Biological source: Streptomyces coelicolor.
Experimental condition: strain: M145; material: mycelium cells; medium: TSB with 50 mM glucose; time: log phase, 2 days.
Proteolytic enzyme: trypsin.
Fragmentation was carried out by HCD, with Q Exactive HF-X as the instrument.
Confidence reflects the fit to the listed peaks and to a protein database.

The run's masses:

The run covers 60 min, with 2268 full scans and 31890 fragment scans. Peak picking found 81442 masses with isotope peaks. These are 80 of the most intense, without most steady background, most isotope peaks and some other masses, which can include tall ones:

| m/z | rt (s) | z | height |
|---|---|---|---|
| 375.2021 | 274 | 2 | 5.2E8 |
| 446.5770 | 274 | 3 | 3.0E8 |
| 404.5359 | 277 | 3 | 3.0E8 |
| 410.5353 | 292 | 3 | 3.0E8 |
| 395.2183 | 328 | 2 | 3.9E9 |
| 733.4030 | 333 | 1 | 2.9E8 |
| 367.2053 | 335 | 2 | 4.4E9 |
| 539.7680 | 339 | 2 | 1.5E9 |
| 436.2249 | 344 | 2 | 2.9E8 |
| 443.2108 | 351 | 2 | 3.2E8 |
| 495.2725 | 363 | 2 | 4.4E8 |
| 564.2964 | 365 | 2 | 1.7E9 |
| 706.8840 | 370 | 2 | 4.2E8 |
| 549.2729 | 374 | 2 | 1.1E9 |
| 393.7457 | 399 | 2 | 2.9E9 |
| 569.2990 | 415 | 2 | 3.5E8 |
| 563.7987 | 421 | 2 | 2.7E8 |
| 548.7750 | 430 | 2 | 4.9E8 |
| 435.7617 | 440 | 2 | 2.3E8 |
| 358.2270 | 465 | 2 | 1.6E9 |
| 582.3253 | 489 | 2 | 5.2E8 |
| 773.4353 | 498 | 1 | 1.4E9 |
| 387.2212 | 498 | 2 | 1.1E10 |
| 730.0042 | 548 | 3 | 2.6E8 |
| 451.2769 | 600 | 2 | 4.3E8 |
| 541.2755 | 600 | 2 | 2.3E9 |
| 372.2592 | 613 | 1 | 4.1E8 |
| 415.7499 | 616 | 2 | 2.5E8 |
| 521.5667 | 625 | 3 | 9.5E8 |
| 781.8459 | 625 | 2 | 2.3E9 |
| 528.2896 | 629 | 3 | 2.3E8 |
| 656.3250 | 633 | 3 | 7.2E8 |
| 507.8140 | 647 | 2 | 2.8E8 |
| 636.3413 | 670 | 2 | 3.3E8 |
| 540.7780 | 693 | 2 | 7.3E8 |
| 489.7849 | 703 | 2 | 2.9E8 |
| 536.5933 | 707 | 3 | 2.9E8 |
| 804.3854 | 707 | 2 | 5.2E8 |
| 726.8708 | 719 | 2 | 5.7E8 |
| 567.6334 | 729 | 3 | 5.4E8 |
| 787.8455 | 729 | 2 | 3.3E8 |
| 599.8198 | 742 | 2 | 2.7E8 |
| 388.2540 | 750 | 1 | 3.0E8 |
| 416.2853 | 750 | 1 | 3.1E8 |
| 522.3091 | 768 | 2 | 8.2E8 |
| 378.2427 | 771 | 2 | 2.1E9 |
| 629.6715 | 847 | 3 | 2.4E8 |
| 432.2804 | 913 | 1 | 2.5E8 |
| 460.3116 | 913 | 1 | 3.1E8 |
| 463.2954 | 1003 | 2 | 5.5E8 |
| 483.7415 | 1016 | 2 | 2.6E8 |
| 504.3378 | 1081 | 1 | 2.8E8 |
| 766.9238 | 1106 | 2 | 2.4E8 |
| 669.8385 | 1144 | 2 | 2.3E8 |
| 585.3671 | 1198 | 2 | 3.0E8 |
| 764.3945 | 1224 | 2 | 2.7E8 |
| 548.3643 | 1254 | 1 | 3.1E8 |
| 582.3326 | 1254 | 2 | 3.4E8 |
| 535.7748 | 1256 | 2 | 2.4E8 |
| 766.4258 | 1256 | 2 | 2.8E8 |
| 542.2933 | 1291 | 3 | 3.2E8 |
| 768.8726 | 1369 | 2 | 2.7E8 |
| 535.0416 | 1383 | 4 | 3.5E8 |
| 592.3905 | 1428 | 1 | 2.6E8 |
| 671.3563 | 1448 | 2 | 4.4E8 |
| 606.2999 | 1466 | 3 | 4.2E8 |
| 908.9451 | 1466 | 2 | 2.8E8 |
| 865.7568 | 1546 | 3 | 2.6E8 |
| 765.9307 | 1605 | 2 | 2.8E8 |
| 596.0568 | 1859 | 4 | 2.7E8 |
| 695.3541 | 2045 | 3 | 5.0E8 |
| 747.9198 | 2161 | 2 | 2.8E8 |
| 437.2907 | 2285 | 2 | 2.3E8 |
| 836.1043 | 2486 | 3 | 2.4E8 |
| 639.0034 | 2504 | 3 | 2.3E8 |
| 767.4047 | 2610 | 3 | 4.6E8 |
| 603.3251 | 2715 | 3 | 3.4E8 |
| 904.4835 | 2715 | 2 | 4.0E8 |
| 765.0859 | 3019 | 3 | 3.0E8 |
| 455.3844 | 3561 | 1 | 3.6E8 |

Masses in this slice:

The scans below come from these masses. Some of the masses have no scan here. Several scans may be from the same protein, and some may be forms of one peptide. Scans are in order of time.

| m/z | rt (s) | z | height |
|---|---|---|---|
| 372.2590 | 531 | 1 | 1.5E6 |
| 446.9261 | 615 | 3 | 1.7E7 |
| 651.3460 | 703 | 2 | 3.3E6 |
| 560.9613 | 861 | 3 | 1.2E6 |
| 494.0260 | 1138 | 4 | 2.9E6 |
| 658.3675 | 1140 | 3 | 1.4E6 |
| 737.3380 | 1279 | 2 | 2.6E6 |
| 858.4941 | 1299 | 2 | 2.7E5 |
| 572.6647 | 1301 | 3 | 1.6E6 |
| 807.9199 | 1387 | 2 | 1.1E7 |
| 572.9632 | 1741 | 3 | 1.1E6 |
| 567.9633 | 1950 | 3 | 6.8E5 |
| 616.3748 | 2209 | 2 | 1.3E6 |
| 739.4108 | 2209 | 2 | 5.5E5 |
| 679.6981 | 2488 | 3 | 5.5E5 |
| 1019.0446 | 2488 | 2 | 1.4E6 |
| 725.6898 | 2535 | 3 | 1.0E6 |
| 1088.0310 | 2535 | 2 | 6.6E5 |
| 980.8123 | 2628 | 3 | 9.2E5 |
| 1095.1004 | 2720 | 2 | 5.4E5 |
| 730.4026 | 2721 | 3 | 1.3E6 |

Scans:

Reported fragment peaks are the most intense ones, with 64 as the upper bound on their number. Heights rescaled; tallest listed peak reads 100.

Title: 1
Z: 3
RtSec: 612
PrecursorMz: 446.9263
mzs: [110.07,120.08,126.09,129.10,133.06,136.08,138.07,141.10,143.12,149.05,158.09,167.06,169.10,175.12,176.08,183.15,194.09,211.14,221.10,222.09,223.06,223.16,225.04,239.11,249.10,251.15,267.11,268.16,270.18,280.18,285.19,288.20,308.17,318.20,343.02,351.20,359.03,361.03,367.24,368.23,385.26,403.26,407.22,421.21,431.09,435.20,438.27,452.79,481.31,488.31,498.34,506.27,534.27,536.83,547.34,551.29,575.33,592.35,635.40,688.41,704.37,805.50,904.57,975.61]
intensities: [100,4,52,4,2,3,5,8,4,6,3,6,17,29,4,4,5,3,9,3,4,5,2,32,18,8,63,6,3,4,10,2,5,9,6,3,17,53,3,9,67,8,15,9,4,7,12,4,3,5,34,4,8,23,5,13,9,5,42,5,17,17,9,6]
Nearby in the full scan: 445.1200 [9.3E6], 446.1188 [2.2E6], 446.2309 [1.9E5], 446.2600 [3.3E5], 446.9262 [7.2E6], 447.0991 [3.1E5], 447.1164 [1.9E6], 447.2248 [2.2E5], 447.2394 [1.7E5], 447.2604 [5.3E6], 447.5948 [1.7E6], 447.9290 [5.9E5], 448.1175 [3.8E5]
Peak assignments: 175.12 -> y1+ +R; 288.20 -> y2+ +L; 385.26 -> y3+ +P; 498.34 -> y4+ +L; 635.40 -> y5+ +H; 318.20 -> y5++; 805.50 -> y6+ +K(ac); 403.26 -> y6++; 904.57 -> y7+ +V; 452.79 -> y7++; 975.61 -> y8+ +A; 488.31 -> y8++; 536.83 -> y9++ +P; 267.11 -> b2+ +HE; 435.20 -> b4+ +PA; 534.27 -> b5+ +V; 704.37 -> b6+ +K(ac); 158.09 -> y1-NH3+; 367.24 -> y3-H2O+; 368.23 -> y3-NH3+; 481.31 -> y4-NH3+; 592.35 -> y10-H2O++; 249.10 -> b2-H2O+; 239.11 -> a2+; 506.27 -> a5+; 141.10 -> int(PA-CO); 169.10 -> int(PA); 183.15 -> int(LP-CO); 211.14 -> int(LP); 223.16 -> int(HL-CO); 251.15 -> int(HL); 268.16 -> int(PAV); 270.18 -> int(VK(ac)); 280.18 -> int(K(ac)H-CO); 308.17 -> int(K(ac)H); 438.27 -> int(PAVK(ac)); 575.33 -> int(PAVK(ac)H); 688.41 -> int(PAVK(ac)HL); 110.07 -> H immonium; 126.09 -> K(ac)-NH3 immonium; 143.12 -> K(ac) immonium
Interpretation: HEPAVK(ac)HLPLR, 99%
Protein: biflaviolin synthase (SCO2884, Q9KZR7)

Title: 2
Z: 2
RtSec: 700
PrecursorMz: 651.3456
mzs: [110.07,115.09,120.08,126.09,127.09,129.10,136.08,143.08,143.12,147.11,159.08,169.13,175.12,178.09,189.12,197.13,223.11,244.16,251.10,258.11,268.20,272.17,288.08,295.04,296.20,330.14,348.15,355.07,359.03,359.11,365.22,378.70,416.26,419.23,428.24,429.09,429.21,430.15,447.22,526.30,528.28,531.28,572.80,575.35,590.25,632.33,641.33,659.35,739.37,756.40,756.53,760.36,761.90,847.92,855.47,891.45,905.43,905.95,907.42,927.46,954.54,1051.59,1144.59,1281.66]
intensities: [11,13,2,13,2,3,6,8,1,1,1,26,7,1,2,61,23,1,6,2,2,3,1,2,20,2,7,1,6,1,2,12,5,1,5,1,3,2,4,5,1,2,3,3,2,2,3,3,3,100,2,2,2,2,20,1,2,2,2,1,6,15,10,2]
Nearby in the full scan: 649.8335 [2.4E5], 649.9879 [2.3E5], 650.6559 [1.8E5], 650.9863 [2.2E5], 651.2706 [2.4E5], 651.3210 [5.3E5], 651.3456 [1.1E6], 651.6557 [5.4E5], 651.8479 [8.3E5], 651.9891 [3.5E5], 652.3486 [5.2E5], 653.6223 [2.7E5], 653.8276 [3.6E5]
Peak assignments: 175.12 -> y1+ +R; 416.26 -> y3+ +K(ac)A; 531.28 -> y4+ +D; 659.35 -> y5+ +Q; 756.40 -> y6+ +P; 378.70 -> y6++; 855.47 -> y7+ +V; 428.24 -> y7++; 954.54 -> y8+ +V; 1051.59 -> y9+ +P; 526.30 -> y9++; 251.10 -> b2+ +SY; 348.15 -> b3+ +P; 447.22 -> b4+ +V; 641.33 -> y5-H2O+; 739.37 -> y6-NH3+; 419.23 -> y7-H2O++; 330.14 -> b3-H2O+; 429.21 -> b4-H2O+; 528.28 -> b5-H2O+; 223.11 -> a2+; 169.13 -> int(PV-CO); 197.13 -> int(PV); 296.20 -> int(PVV); 126.09 -> K(ac)-NH3 immonium; 136.08 -> Y immonium; 143.12 -> K(ac) immonium
Interpretation: SYPVVPQDK(ac)AR, 99%
Protein: 2-amino-3-ketobutyrate coenzyme A ligase (kbl, Q9L232)

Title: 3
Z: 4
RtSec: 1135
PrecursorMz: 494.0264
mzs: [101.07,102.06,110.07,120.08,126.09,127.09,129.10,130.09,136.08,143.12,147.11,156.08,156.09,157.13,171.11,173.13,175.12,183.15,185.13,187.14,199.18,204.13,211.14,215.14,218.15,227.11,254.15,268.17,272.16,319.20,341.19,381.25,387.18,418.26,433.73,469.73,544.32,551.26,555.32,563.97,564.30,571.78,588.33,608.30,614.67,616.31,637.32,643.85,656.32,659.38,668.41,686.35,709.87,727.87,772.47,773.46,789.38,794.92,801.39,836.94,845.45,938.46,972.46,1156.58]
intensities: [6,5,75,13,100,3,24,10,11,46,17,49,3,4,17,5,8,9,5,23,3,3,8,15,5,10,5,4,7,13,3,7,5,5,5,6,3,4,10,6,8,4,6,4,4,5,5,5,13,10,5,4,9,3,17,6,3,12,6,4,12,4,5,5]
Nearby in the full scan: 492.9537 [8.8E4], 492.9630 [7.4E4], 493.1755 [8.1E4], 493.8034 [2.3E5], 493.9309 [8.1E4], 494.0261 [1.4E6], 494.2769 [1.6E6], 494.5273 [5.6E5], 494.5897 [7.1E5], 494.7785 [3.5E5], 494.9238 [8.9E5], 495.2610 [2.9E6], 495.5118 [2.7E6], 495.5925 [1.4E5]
Peak assignments: 147.11 -> y1+ +K; 218.15 -> y2+ +A; 319.20 -> y3+ +T; 418.26 -> y4+ +V; 555.32 -> y5+ +H; 668.41 -> y6+ +L; 588.33 -> y10++; 794.92 -> y13++ +K(ac)DQ; 845.45 -> y14++ +T; 563.97 -> y14+++; 171.11 -> b2+ +LG; 709.87 -> b12++; 129.10 -> y1-H2O+; 130.09 -> y1-NH3+; 643.85 -> y11-NH3++; 836.94 -> y14-NH3++; 143.12 -> a2+; 254.15 -> int(GLT-H2O); 272.16 -> int(GLT); 387.18 -> int(TK(ac)D); 101.07 -> Q immonium; 102.06 -> E immonium; 110.07 -> H immonium; 126.09 -> K(ac)-NH3 immonium; 564.30 -> y14+++ iso1
Interpretation: LGLTK(ac)DQHEQLLHVTAK, 99%
Protein: Secreted protein (SCO6828, Q9L1V7)

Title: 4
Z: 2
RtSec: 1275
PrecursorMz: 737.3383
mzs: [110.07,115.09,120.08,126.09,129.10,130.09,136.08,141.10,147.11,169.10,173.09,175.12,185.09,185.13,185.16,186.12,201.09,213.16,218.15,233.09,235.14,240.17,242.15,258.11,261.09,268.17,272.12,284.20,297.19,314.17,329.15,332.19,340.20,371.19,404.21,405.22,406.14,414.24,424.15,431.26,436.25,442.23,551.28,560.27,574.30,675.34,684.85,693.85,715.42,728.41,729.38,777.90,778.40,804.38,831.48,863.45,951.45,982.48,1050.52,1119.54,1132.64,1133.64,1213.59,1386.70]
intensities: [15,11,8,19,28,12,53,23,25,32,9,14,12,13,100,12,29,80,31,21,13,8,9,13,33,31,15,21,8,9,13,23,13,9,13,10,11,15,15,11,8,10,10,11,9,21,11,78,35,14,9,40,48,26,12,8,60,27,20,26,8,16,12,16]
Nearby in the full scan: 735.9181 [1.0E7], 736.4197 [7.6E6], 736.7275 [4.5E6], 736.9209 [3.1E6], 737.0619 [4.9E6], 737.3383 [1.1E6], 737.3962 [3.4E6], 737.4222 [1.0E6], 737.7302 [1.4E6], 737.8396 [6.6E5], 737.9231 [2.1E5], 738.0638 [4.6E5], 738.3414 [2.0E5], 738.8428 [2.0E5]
Peak assignments: 175.12 -> y1+ +R; 574.30 -> y5+; 675.34 -> y6+ +T; 804.38 -> y7+ +E; 951.45 -> y8+ +F; 1050.52 -> y9+ +V; 1213.59 -> y10+ +Y; 261.09 -> b2+ +EM; 424.15 -> b3+ +Y; 406.14 -> b3-H2O+; 233.09 -> a2+; 120.08 -> F immonium; 126.09 -> K(ac)-NH3 immonium; 136.08 -> Y immonium
Interpretation: EMYVFETK(ac)GGDR, 98%
Protein: Histidine--tRNA ligase (hisS, Q9KXP2)

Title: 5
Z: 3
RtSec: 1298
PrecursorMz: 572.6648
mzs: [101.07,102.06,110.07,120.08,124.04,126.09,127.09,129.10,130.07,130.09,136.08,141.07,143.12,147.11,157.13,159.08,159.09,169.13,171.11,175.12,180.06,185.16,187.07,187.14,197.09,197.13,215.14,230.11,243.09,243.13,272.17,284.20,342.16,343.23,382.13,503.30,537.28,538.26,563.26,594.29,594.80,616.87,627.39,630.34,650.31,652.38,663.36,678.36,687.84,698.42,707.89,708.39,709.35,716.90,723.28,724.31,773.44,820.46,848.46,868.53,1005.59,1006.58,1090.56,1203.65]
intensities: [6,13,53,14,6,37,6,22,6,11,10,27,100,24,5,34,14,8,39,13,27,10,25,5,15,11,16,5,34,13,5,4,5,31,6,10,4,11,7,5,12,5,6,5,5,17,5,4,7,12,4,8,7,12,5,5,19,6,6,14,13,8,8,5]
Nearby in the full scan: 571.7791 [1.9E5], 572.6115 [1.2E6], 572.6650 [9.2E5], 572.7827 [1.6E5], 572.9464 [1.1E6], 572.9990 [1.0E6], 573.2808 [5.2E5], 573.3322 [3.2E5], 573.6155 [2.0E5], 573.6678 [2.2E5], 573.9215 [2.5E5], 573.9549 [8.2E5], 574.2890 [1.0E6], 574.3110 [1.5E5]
Peak assignments: 147.11 -> y1+ +K; 343.23 -> y3+ +PV; 627.39 -> y6+ +GNL; 698.42 -> y7+ +A; 868.53 -> y8+ +K(ac); 1005.59 -> y9+ +H; 503.30 -> y9++; 652.38 -> y12++ +ANL; 716.90 -> y13++ +E; 773.44 -> y14++ +L; 171.11 -> b2+ +AV; 284.20 -> b3+ +L; 848.46 -> b8+; 129.10 -> y1-H2O+; 130.09 -> y1-NH3+; 707.89 -> y13-H2O++; 708.39 -> y13-NH3++; 143.12 -> a2+; 169.13 -> int(PV-CO); 197.13 -> int(PV); 215.14 -> int(LE-CO); 243.13 -> int(LE); 102.06 -> E immonium; 110.07 -> H immonium; 126.09 -> K(ac)-NH3 immonium
Interpretation: AVLEANLHK(ac)AGNLPVK, 99%
Protein: Histidine--tRNA ligase (hisS, Q9KXP2)

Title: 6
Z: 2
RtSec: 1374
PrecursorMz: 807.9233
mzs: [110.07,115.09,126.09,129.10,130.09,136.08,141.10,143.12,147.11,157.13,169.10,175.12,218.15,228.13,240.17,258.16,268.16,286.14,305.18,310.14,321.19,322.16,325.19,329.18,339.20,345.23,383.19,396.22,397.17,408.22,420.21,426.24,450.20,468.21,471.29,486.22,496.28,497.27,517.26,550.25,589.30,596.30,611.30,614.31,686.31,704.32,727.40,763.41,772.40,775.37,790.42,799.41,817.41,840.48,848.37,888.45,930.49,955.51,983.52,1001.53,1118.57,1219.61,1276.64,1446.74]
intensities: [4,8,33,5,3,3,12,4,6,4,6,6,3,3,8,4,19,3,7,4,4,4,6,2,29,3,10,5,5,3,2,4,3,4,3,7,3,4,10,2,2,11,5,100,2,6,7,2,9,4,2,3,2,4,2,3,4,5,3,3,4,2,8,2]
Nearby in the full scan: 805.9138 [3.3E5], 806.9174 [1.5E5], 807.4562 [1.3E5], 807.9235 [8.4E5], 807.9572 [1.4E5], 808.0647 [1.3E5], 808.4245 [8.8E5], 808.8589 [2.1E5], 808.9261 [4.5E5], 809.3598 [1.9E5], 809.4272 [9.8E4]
Peak assignments: 147.11 -> y1+ +K; 218.15 -> y2+ +A; 305.18 -> y3+ +S; 420.21 -> y4+ +D; 517.26 -> y5+ +P; 614.31 -> y6+ +P; 727.40 -> y7+ +L; 840.48 -> y8+ +L; 955.51 -> y9+ +D; 1118.57 -> y10+ +Y; 1276.64 -> y12+ +GT; 1446.74 -> y13+ +K(ac); 772.40 -> y14++ +P; 169.10 -> b2+ +AP; 339.20 -> b3+ +K(ac); 396.22 -> b4+ +G; 497.27 -> b5+ +T; 775.37 -> b7+ +YD; 888.45 -> b8+ +L; 1001.53 -> b9+ +L; 129.10 -> y1-H2O+; 130.09 -> y1-NH3+; 596.30 -> y6-H2O+; 321.19 -> b3-H2O+; 983.52 -> b9-H2O+; 141.10 -> a2+; 799.41 -> precursor-NH3++; 228.13 -> int(K(ac)G); 240.17 -> int(PK(ac)-CO); 268.16 -> int(PK(ac)); 310.14 -> int(PPD); 325.19 -> int(PK(ac)G); 329.18 -> int(K(ac)GT); 397.17 -> int(PPDS); 426.24 -> int(PK(ac)GT); 468.21 -> int(PPDSA); 589.30 -> int(PK(ac)GTY); 704.32 -> int(PK(ac)GTYD); 126.09 -> K(ac)-NH3 immonium; 136.08 -> Y immonium; 143.12 -> K(ac) immonium
Interpretation: APK(ac)GTYDLLPPDSAK, 99%
Protein: Histidine--tRNA ligase (hisS, Q9KXP2)

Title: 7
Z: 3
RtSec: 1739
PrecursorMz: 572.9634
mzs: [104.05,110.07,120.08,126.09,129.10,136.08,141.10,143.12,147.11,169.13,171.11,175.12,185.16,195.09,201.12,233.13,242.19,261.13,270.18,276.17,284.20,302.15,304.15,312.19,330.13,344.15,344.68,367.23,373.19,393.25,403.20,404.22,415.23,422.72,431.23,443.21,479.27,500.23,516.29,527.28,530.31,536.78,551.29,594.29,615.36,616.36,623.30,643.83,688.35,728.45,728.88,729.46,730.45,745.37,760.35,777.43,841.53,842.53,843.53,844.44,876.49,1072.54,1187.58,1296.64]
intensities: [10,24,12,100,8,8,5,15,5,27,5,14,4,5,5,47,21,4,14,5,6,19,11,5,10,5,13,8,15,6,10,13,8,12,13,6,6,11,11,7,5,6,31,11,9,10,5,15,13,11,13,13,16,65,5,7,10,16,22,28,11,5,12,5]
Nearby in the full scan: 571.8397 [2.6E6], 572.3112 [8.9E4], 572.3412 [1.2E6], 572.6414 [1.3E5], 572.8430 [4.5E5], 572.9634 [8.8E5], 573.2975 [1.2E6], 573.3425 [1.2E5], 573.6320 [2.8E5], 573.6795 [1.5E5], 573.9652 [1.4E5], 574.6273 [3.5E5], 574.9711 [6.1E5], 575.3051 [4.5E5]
Peak assignments: 175.12 -> y1+ +R; 276.17 -> y2+ +T; 404.22 -> y3+ +Q; 551.29 -> y4+ +F; 688.35 -> y5+ +H; 344.68 -> y5++; 745.37 -> y6+ +G; 373.19 -> y6++; 844.44 -> y7+ +V; 422.72 -> y7++; 479.27 -> y8++ +I; 536.78 -> y9++ +D; 1187.58 -> y10+ +D; 594.29 -> y10++; 643.83 -> y11++ +V; 728.88 -> y12++ +K(ac); 261.13 -> b2+ +M(ox)I; 431.23 -> b3+ +K(ac); 760.35 -> b6+ +VDD; 367.23 -> b3-CH4SO+; 1296.64 -> b11-NH3+; 233.13 -> a2+; 195.09 -> int(GH); 242.19 -> int(K(ac)V-CO); 270.18 -> int(K(ac)V); 284.20 -> int(IK(ac)); 330.13 -> int(VDD); 344.15 -> int(DDI); 443.21 -> int(VDDI); 500.23 -> int(K(ac)VDD); 104.05 -> M immonium; 110.07 -> H immonium; 120.08 -> F immonium; 126.09 -> K(ac)-NH3 immonium; 143.12 -> K(ac) immonium
Interpretation: M(ox)IK(ac)VDDIVGHFQTR, 99%
Protein: CobQ/CobB/MinD/ParA nucleotide binding domain-containing protein (SCO5717, O86637)

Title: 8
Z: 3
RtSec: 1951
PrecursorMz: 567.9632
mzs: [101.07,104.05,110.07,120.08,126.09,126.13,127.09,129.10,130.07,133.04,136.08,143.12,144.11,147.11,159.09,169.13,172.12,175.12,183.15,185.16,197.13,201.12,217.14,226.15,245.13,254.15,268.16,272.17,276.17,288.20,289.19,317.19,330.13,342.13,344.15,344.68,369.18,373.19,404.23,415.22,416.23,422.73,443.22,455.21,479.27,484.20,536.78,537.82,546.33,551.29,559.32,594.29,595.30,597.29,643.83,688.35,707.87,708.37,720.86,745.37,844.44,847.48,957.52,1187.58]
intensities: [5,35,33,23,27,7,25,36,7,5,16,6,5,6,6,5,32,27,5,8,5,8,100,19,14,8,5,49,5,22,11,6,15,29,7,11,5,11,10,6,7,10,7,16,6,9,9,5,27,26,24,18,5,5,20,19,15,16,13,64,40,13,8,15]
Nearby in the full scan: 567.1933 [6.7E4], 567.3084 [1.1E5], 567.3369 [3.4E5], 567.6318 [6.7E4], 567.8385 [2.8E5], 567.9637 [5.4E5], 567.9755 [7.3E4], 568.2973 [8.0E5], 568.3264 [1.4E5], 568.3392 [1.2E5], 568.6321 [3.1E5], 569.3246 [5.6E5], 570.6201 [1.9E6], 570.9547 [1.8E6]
Compared with scan 7, the neutral mass is about 15.00 Da lighter. Shared peaks include scan 7's y6++, y7+, y7++, y8++, y9++, y10+, y10++ and y11++. Shifted by that mass: scan 7's b3+ to 416.23.
Peak assignments: 175.12 -> y1+ +R; 276.17 -> y2+ +T; 404.23 -> y3+ +Q; 551.29 -> y4+ +F; 688.35 -> y5+ +H; 344.68 -> y5++; 745.37 -> y6+ +G; 373.19 -> y6++; 844.44 -> y7+ +V; 422.73 -> y7++; 479.27 -> y8++ +I; 536.78 -> y9++ +D; 1187.58 -> y10+ +D; 594.29 -> y10++; 643.83 -> y11++ +V; 245.13 -> b2+ +MI; 416.23 -> b3+ +K(carb); 720.86 -> y12-NH3++; 217.14 -> a2+; 330.13 -> int(VDD); 344.15 -> int(DDI); 101.07 -> Q immonium; 104.05 -> M immonium; 110.07 -> H immonium; 120.08 -> F immonium
Interpretation: MIK(carb)VDDIVGHFQTR, 90%
Protein: CobQ/CobB/MinD/ParA nucleotide binding domain-containing protein (SCO5717, O86637)

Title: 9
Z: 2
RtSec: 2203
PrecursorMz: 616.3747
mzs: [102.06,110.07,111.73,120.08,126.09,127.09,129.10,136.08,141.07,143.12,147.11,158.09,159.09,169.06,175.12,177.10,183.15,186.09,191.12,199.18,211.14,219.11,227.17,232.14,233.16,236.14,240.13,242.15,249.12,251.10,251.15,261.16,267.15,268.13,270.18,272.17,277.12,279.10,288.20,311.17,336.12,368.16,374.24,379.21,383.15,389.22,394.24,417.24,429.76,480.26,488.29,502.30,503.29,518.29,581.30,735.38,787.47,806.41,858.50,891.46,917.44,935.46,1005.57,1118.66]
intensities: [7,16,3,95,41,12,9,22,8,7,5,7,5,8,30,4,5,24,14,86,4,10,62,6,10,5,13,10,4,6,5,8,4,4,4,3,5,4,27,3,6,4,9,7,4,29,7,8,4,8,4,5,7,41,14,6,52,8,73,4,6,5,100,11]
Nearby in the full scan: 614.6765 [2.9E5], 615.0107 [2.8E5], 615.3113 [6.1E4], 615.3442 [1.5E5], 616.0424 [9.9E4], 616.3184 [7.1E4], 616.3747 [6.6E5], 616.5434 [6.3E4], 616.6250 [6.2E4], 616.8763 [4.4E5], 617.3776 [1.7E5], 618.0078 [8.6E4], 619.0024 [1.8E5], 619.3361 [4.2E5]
Peak assignments: 175.12 -> y1+ +R; 288.20 -> y2+ +L; 417.24 -> y3+ +E; 518.29 -> y4+ +T; 787.47 -> y6+ +K(ac)V; 394.24 -> y6++; 858.50 -> y7+ +A; 429.76 -> y7++; 1005.57 -> y8+ +F; 503.29 -> y8++; 1118.66 -> y9+ +L; 227.17 -> b2+ +IL; 374.24 -> b3+ +F; 158.09 -> y1-NH3+; 199.18 -> a2+; 191.12 -> int(FA-CO); 219.11 -> int(FA); 233.16 -> int(LF-CO); 242.15 -> int(AK(ac)); 261.16 -> int(LF); 270.18 -> int(K(ac)V); 389.22 -> int(FAK(ac)); 488.29 -> int(FAK(ac)V); 502.30 -> int(LFAK(ac)); 102.06 -> E immonium; 120.08 -> F immonium; 126.09 -> K(ac)-NH3 immonium; 143.12 -> K(ac) immonium
Interpretation: ILFAK(ac)VTELR, 99%
Protein: Histidine--tRNA ligase (hisS, Q9KXP2)

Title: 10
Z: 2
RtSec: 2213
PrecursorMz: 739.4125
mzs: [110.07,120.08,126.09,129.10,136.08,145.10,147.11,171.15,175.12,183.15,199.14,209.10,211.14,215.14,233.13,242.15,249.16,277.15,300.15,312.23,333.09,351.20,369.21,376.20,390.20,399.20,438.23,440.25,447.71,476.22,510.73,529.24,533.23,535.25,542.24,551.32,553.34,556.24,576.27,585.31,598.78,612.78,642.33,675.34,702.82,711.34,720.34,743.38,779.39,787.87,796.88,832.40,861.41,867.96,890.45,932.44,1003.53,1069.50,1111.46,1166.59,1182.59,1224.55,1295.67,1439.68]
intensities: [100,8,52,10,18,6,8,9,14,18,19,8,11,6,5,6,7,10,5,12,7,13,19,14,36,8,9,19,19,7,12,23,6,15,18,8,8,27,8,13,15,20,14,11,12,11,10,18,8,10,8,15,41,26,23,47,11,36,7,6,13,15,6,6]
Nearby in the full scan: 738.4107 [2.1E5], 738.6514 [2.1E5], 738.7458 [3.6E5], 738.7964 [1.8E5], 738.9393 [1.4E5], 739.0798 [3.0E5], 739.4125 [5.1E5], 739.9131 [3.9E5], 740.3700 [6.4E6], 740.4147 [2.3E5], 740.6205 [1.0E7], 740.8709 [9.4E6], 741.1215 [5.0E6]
Peak assignments: 175.12 -> y1+ +R; 585.31 -> y5+; 743.38 -> y7+ +GT; 890.45 -> y8+ +F; 1003.53 -> y9+ +L; 1166.59 -> y10+ +Y; 199.14 -> b2+ +VV; 312.23 -> b3+ +L; 171.15 -> a2+; 120.08 -> F immonium; 136.08 -> Y immonium
Interpretation: VVLYLFGTPGQQR, 95%
Protein: ATP/GTP-binding protein (cvnD13, Q9ADJ3)

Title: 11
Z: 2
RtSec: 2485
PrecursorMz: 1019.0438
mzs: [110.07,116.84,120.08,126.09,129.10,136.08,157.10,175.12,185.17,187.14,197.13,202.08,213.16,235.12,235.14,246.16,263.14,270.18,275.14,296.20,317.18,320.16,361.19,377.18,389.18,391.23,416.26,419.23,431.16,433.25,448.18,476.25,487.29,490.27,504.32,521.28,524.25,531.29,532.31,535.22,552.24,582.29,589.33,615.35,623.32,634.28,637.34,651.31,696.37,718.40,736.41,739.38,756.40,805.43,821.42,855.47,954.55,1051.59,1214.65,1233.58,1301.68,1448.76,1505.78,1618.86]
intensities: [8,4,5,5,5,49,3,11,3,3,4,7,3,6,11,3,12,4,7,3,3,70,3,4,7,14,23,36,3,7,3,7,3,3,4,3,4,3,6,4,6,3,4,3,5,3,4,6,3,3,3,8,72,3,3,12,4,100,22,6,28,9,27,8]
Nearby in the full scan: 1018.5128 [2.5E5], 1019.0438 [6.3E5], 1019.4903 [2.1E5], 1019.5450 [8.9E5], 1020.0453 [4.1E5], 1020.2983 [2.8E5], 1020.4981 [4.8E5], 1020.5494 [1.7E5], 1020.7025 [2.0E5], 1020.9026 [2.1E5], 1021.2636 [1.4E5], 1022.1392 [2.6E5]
Against scan 2, the neutral mass is about 735.40 Da heavier. Recurring here: that scan's y1+, y3+, y4+, y6+, y7+ and y9+.
Peak assignments: 175.12 -> y1+ +R; 246.16 -> y2+ +A; 416.26 -> y3+ +K(ac); 531.29 -> y4+ +D; 756.40 -> y6+ +PQ; 855.47 -> y7+ +V; 1051.59 -> y9+ +PV; 1214.65 -> y10+ +Y; 1301.68 -> y11+ +S; 1448.76 -> y12+ +F; 1505.78 -> y13+ +G; 1618.86 -> y14+ +I; 157.10 -> b2+ +GV; 320.16 -> b3+ +Y; 419.23 -> b4+ +V; 532.31 -> b5+ +I; 589.33 -> b6+ +G; 736.41 -> b7+ +F; 739.38 -> y6-NH3+; 718.40 -> b7-H2O+; 805.43 -> b8-H2O+; 129.10 -> a2+; 391.23 -> a4+; 504.32 -> a5+; 185.17 -> int(VI-CO); 197.13 -> int(PV); 213.16 -> int(VI); 235.14 -> int(VY-CO); 263.14 -> int(VY); 270.18 -> int(VIG); 296.20 -> int(PVV); 433.25 -> int(YVIG); 582.29 -> int(PQDK(ac)A); 120.08 -> F immonium; 126.09 -> K(ac)-NH3 immonium; 136.08 -> Y immonium
Interpretation: GVYVIGFSYPVVPQDK(ac)AR, 99%
Protein: 2-amino-3-ketobutyrate coenzyme A ligase (kbl, Q9L232)

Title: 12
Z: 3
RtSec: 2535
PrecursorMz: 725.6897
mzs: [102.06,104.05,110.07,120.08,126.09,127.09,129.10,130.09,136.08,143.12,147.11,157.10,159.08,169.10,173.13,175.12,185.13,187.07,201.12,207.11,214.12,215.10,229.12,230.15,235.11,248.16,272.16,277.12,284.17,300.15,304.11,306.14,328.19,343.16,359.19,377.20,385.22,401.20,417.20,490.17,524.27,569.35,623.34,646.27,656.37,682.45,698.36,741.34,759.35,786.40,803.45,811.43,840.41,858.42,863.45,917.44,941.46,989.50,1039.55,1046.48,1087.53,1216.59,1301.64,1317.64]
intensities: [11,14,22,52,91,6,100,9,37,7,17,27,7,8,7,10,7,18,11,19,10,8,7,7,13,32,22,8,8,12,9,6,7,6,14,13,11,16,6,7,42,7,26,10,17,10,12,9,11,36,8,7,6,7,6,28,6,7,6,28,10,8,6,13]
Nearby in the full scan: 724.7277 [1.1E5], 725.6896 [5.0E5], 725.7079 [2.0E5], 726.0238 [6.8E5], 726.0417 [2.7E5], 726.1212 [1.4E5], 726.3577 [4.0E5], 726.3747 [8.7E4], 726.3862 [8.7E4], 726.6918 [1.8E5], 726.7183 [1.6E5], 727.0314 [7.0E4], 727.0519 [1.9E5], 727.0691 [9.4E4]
Peak assignments: 147.11 -> y1+ +K; 248.16 -> y2+ +T; 377.20 -> y3+ +E; 524.27 -> y4+ +F; 623.34 -> y5+ +V; 786.40 -> y6+ +Y; 917.44 -> y7+ +M; 1046.48 -> y8+ +E; 1216.59 -> y9+ +K(ac); 1317.64 -> y10+ +T; 157.10 -> b2+ +GV; 214.12 -> b3+ +G; 343.16 -> b4+ +E; 646.27 -> b7+ +STD; 759.35 -> b8+ +I; 858.42 -> b9+ +V; 130.09 -> y1-NH3+; 230.15 -> y2-H2O+; 359.19 -> y3-H2O+; 741.34 -> b8-H2O+; 840.41 -> b9-H2O+; 941.46 -> b10-H2O+; 129.10 -> a2+; 159.08 -> int(GE-CO); 173.13 -> int(VT-CO); 187.07 -> int(GE); 201.12 -> int(VT); 229.12 -> int(DI); 272.16 -> int(TK(ac)); 277.12 -> int(FE); 300.15 -> int(K(ac)E); 304.11 -> int(STD); 328.19 -> int(DIV); 401.20 -> int(TK(ac)E); 417.20 -> int(STDI); 102.06 -> E immonium; 104.05 -> M immonium; 120.08 -> F immonium; 126.09 -> K(ac)-NH3 immonium; 136.08 -> Y immonium; 143.12 -> K(ac) immonium
Interpretation: GVGESTDIVTK(ac)EMYVFETK, 99%
Protein: Histidine--tRNA ligase (hisS, Q9KXP2)

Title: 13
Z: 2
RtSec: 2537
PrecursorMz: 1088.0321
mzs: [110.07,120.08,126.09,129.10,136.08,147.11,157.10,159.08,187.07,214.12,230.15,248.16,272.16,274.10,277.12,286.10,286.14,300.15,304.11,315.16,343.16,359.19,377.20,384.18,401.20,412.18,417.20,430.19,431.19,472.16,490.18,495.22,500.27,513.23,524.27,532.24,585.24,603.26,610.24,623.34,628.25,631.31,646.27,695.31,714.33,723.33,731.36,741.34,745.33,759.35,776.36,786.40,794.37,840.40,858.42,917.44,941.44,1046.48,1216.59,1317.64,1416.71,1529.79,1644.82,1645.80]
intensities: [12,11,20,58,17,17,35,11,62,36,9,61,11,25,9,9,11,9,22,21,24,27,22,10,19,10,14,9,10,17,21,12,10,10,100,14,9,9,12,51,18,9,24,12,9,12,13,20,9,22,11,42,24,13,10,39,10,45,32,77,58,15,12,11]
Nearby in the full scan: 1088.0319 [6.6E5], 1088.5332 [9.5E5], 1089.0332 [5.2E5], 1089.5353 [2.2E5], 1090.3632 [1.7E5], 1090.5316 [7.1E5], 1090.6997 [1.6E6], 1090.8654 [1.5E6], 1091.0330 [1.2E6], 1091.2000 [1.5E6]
The same neutral mass as scan 12, in a different charge state and at about the same time. The peaks in common include scan 12's y3+, y4+, y5+, y6+, y7+, y8+, y9+ and y10+.
Peak assignments: 147.11 -> y1+ +K; 248.16 -> y2+ +T; 377.20 -> y3+ +E; 524.27 -> y4+ +F; 623.34 -> y5+ +V; 786.40 -> y6+ +Y; 917.44 -> y7+ +M; 1046.48 -> y8+ +E; 1216.59 -> y9+ +K(ac); 1317.64 -> y10+ +T; 1416.71 -> y11+ +V; 1529.79 -> y12+ +I; 1644.82 -> y13+ +D; 157.10 -> b2+ +GV; 214.12 -> b3+ +G; 343.16 -> b4+ +E; 646.27 -> b7+ +STD; 759.35 -> b8+ +I; 858.42 -> b9+ +V; 230.15 -> y2-H2O+; 359.19 -> y3-H2O+; 412.18 -> b5-H2O+; 513.23 -> b6-H2O+; 628.25 -> b7-H2O+; 741.34 -> b8-H2O+; 840.40 -> b9-H2O+; 129.10 -> a2+; 315.16 -> a4+; 731.36 -> a8+; 159.08 -> int(GE-CO); 187.07 -> int(GE); 272.16 -> int(TK(ac)); 274.10 -> int(GES); 277.12 -> int(FE); 286.10 -> int(STD-H2O); 286.14 -> int(VGE); 300.15 -> int(K(ac)E); 304.11 -> int(STD); 401.20 -> int(TK(ac)E); 417.20 -> int(STDI); 431.19 -> int(K(ac)EM); 500.27 -> int(VTK(ac)E); 532.24 -> int(TK(ac)EM); 120.08 -> F immonium; 126.09 -> K(ac)-NH3 immonium; 136.08 -> Y immonium
Interpretation: GVGESTDIVTK(ac)EMYVFETK, 99%
Protein: Histidine--tRNA ligase (hisS, Q9KXP2)

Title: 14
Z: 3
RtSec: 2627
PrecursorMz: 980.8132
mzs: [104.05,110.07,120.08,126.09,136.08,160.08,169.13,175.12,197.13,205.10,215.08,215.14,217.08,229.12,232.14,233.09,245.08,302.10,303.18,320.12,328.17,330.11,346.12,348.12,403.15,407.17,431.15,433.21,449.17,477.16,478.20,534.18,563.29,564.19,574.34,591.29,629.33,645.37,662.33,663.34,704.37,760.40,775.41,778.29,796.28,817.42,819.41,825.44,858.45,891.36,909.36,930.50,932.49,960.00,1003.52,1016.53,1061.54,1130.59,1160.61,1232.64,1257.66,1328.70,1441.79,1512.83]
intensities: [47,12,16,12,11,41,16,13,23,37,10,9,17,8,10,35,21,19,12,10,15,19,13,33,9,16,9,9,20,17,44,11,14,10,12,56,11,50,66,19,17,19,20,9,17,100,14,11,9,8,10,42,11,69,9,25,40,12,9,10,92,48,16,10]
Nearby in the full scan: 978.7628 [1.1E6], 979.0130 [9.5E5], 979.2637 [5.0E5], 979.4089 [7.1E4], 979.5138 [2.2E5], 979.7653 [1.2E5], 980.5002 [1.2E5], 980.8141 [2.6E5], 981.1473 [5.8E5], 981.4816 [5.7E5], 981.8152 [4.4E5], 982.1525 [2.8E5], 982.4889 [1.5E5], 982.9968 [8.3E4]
Peak assignments: 175.12 -> y1+ +R; 232.14 -> y2+ +G; 303.18 -> y3+ +A; 574.34 -> y5+ +TK(ac); 645.37 -> y6+ +A; 760.40 -> y7+ +D; 817.42 -> y8+ +G; 930.50 -> y9+ +I; 1061.54 -> y10+ +M; 1160.61 -> y11+ +V; 1257.66 -> y12+ +P; 629.33 -> y12++; 1328.70 -> y13+ +A; 1441.79 -> y14+ +I; 1512.83 -> y15+ +A; 825.44 -> y16++ +H; 960.00 -> y19++ +PGD; 1016.53 -> y20++ +L; 1130.59 -> y22++ +DI; 1232.64 -> y24++ +GF; 233.09 -> b2+ +MT; 348.12 -> b3+ +D; 477.16 -> b4+ +E; 534.18 -> b5+ +G; 796.28 -> b7+ +FD; 909.36 -> b8+ +I; 215.08 -> b2-H2O+; 330.11 -> b3-H2O+; 891.36 -> b8-H2O+; 205.10 -> a2+; 320.12 -> a3+; 449.17 -> a4+; 169.13 -> int(PV-CO); 197.13 -> int(PV); 217.08 -> int(TD); 229.12 -> int(DI); 245.08 -> int(DE); 302.10 -> int(DEG); 328.17 -> int(PVM); 346.12 -> int(TDE); 403.15 -> int(TDEG); 407.17 -> int(PGDH); 433.21 -> int(GFDI); 478.20 -> int(PGDHA); 591.29 -> int(PGDHAI); 104.05 -> M immonium; 110.07 -> H immonium; 120.08 -> F immonium; 126.09 -> K(ac)-NH3 immonium
Interpretation: MTDEGFDILPGDHAIAPVMIGDATK(ac)AGR, 99%
Protein: 2-amino-3-ketobutyrate coenzyme A ligase (kbl, Q9L232)

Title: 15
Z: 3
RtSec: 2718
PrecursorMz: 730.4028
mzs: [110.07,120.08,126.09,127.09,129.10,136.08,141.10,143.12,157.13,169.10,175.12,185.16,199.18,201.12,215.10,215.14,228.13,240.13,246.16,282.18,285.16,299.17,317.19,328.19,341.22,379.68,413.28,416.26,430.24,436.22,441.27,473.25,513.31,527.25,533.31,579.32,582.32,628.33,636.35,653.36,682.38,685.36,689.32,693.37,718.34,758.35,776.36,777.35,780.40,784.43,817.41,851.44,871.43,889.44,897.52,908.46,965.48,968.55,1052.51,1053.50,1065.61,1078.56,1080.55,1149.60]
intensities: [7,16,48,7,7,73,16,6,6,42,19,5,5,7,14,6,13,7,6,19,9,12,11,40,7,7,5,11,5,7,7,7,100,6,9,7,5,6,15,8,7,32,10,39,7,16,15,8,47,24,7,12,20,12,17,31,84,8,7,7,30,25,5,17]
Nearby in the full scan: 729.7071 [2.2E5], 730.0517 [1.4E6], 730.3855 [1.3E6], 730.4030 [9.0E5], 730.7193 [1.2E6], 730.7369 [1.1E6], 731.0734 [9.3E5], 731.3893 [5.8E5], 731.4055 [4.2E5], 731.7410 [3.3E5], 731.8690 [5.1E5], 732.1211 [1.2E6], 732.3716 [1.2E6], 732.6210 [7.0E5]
Peak assignments: 175.12 -> y1+ +R; 246.16 -> y2+ +A; 317.19 -> y3+ +A; 416.26 -> y4+ +V; 579.32 -> y5+ +Y; 636.35 -> y6+ +G; 693.37 -> y7+ +G; 780.40 -> y8+ +S; 851.44 -> y9+ +A; 908.46 -> y10+ +G; 965.48 -> y11+ +G; 1078.56 -> y12+ +L; 1149.60 -> y13+ +A; 215.10 -> b2+ +VD; 328.19 -> b3+ +I; 441.27 -> b4+ +I; 682.38 -> b7-H2O+; 413.28 -> a4+; 215.14 -> int(IT); 228.13 -> int(GK(ac)); 299.17 -> int(GK(ac)A); 341.22 -> int(LGK(ac)); 126.09 -> K(ac)-NH3 immonium; 136.08 -> Y immonium; 143.12 -> K(ac) immonium
Interpretation: VDIITGTLGK(ac)ALGGASGGYVAAR, 99%
Protein: 2-amino-3-ketobutyrate coenzyme A ligase (kbl, Q9L232)

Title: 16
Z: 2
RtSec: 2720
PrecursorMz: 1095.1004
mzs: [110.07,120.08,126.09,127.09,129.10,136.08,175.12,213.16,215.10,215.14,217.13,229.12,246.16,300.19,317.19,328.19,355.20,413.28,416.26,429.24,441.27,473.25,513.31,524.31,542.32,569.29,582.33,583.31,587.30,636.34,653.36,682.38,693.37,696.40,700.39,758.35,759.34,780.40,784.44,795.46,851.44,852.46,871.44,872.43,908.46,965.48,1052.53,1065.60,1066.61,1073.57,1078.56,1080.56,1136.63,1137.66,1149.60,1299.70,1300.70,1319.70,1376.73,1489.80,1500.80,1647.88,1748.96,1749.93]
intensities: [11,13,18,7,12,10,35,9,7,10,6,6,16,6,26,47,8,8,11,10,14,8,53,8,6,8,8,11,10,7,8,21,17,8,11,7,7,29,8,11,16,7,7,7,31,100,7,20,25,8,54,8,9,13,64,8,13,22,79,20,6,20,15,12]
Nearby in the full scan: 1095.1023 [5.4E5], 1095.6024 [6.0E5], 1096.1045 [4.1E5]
Same neutral mass as scan 15, at another charge and at about the same time. The peaks in common include scan 15's y6+, y7+, y8+, y9+, y10+, y11+, y12+ and y13+.
Peak assignments: 175.12 -> y1+ +R; 246.16 -> y2+ +A; 317.19 -> y3+ +A; 416.26 -> y4+ +V; 636.34 -> y6+ +GY; 693.37 -> y7+ +G; 780.40 -> y8+ +S; 851.44 -> y9+ +A; 908.46 -> y10+ +G; 965.48 -> y11+ +G; 1078.56 -> y12+ +L; 1149.60 -> y13+ +A; 1319.70 -> y14+ +K(ac); 1376.73 -> y15+ +G; 1489.80 -> y16+ +L; 1647.88 -> y18+ +GT; 215.10 -> b2+ +VD; 328.19 -> b3+ +I; 441.27 -> b4+ +I; 542.32 -> b5+ +T; 700.39 -> b7+ +GT; 524.31 -> b5-H2O+; 682.38 -> b7-H2O+; 795.46 -> b8-H2O+; 696.40 -> b15-H2O++; 300.19 -> a3+; 413.28 -> a4+; 215.14 -> int(IT); 229.12 -> int(DI); 126.09 -> K(ac)-NH3 immonium; 136.08 -> Y immonium
Interpretation: VDIITGTLGK(ac)ALGGASGGYVAAR, 99%
Protein: 2-amino-3-ketobutyrate coenzyme A ligase (kbl, Q9L232)

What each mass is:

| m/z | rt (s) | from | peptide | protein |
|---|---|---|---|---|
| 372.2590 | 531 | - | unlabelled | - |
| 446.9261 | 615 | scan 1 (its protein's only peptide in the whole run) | HEPAVK(ac)HLPLR | biflaviolin synthase (Q9KZR7) (rests on one peptide) |
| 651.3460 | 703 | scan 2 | SYPVVPQDK(ac)AR | kbl |
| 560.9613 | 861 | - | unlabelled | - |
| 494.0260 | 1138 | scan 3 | LGLTK(ac)DQHEQLLHVTAK | Secreted protein (Q9L1V7) |
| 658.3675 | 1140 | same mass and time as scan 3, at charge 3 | LGLTK(ac)DQHEQLLHVTAK | Secreted protein (Q9L1V7) |
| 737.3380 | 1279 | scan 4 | EMYVFETK(ac)GGDR | hisS |
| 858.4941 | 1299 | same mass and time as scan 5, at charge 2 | AVLEANLHK(ac)AGNLPVK | hisS |
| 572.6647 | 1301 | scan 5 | AVLEANLHK(ac)AGNLPVK | hisS |
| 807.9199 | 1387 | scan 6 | APK(ac)GTYDLLPPDSAK | hisS |
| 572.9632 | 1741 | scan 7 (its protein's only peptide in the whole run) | M(ox)IK(ac)VDDIVGHFQTR | CobQ/CobB/MinD/ParA nucleotide binding domain-containing protein (O86637) (rests on one peptide) |
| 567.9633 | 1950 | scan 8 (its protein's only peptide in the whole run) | MIK(carb)VDDIVGHFQTR | CobQ/CobB/MinD/ParA nucleotide binding domain-containing protein (O86637) (rests on one peptide) |
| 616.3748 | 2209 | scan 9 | ILFAK(ac)VTELR | hisS |
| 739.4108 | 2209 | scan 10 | VVLYLFGTPGQQR | cvnD13 |
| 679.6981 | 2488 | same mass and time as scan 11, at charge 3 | GVYVIGFSYPVVPQDK(ac)AR | kbl |
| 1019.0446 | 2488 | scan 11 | GVYVIGFSYPVVPQDK(ac)AR | kbl |
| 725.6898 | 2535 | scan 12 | GVGESTDIVTK(ac)EMYVFETK | hisS |
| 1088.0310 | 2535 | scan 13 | GVGESTDIVTK(ac)EMYVFETK | hisS |
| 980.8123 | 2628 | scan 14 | MTDEGFDILPGDHAIAPVMIGDATK(ac)AGR | kbl |
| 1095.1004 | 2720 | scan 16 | VDIITGTLGK(ac)ALGGASGGYVAAR | kbl |
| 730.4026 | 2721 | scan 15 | VDIITGTLGK(ac)ALGGASGGYVAAR | kbl |

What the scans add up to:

- Scans 2, 11, 14, 15 and 16: 4 peptides of 2-amino-3-ketobutyrate coenzyme A ligase (kbl, Q9L232). These scans cover residues 236-258, 314-341 and 350-367 of its 397 residues.
- Scans 4, 5, 6, 9, 12 and 13: 5 peptides of Histidine--tRNA ligase (hisS, Q9KXP2). These scans cover residues 11-25, 59-81, 95-110 and 346-355 of its 425 residues.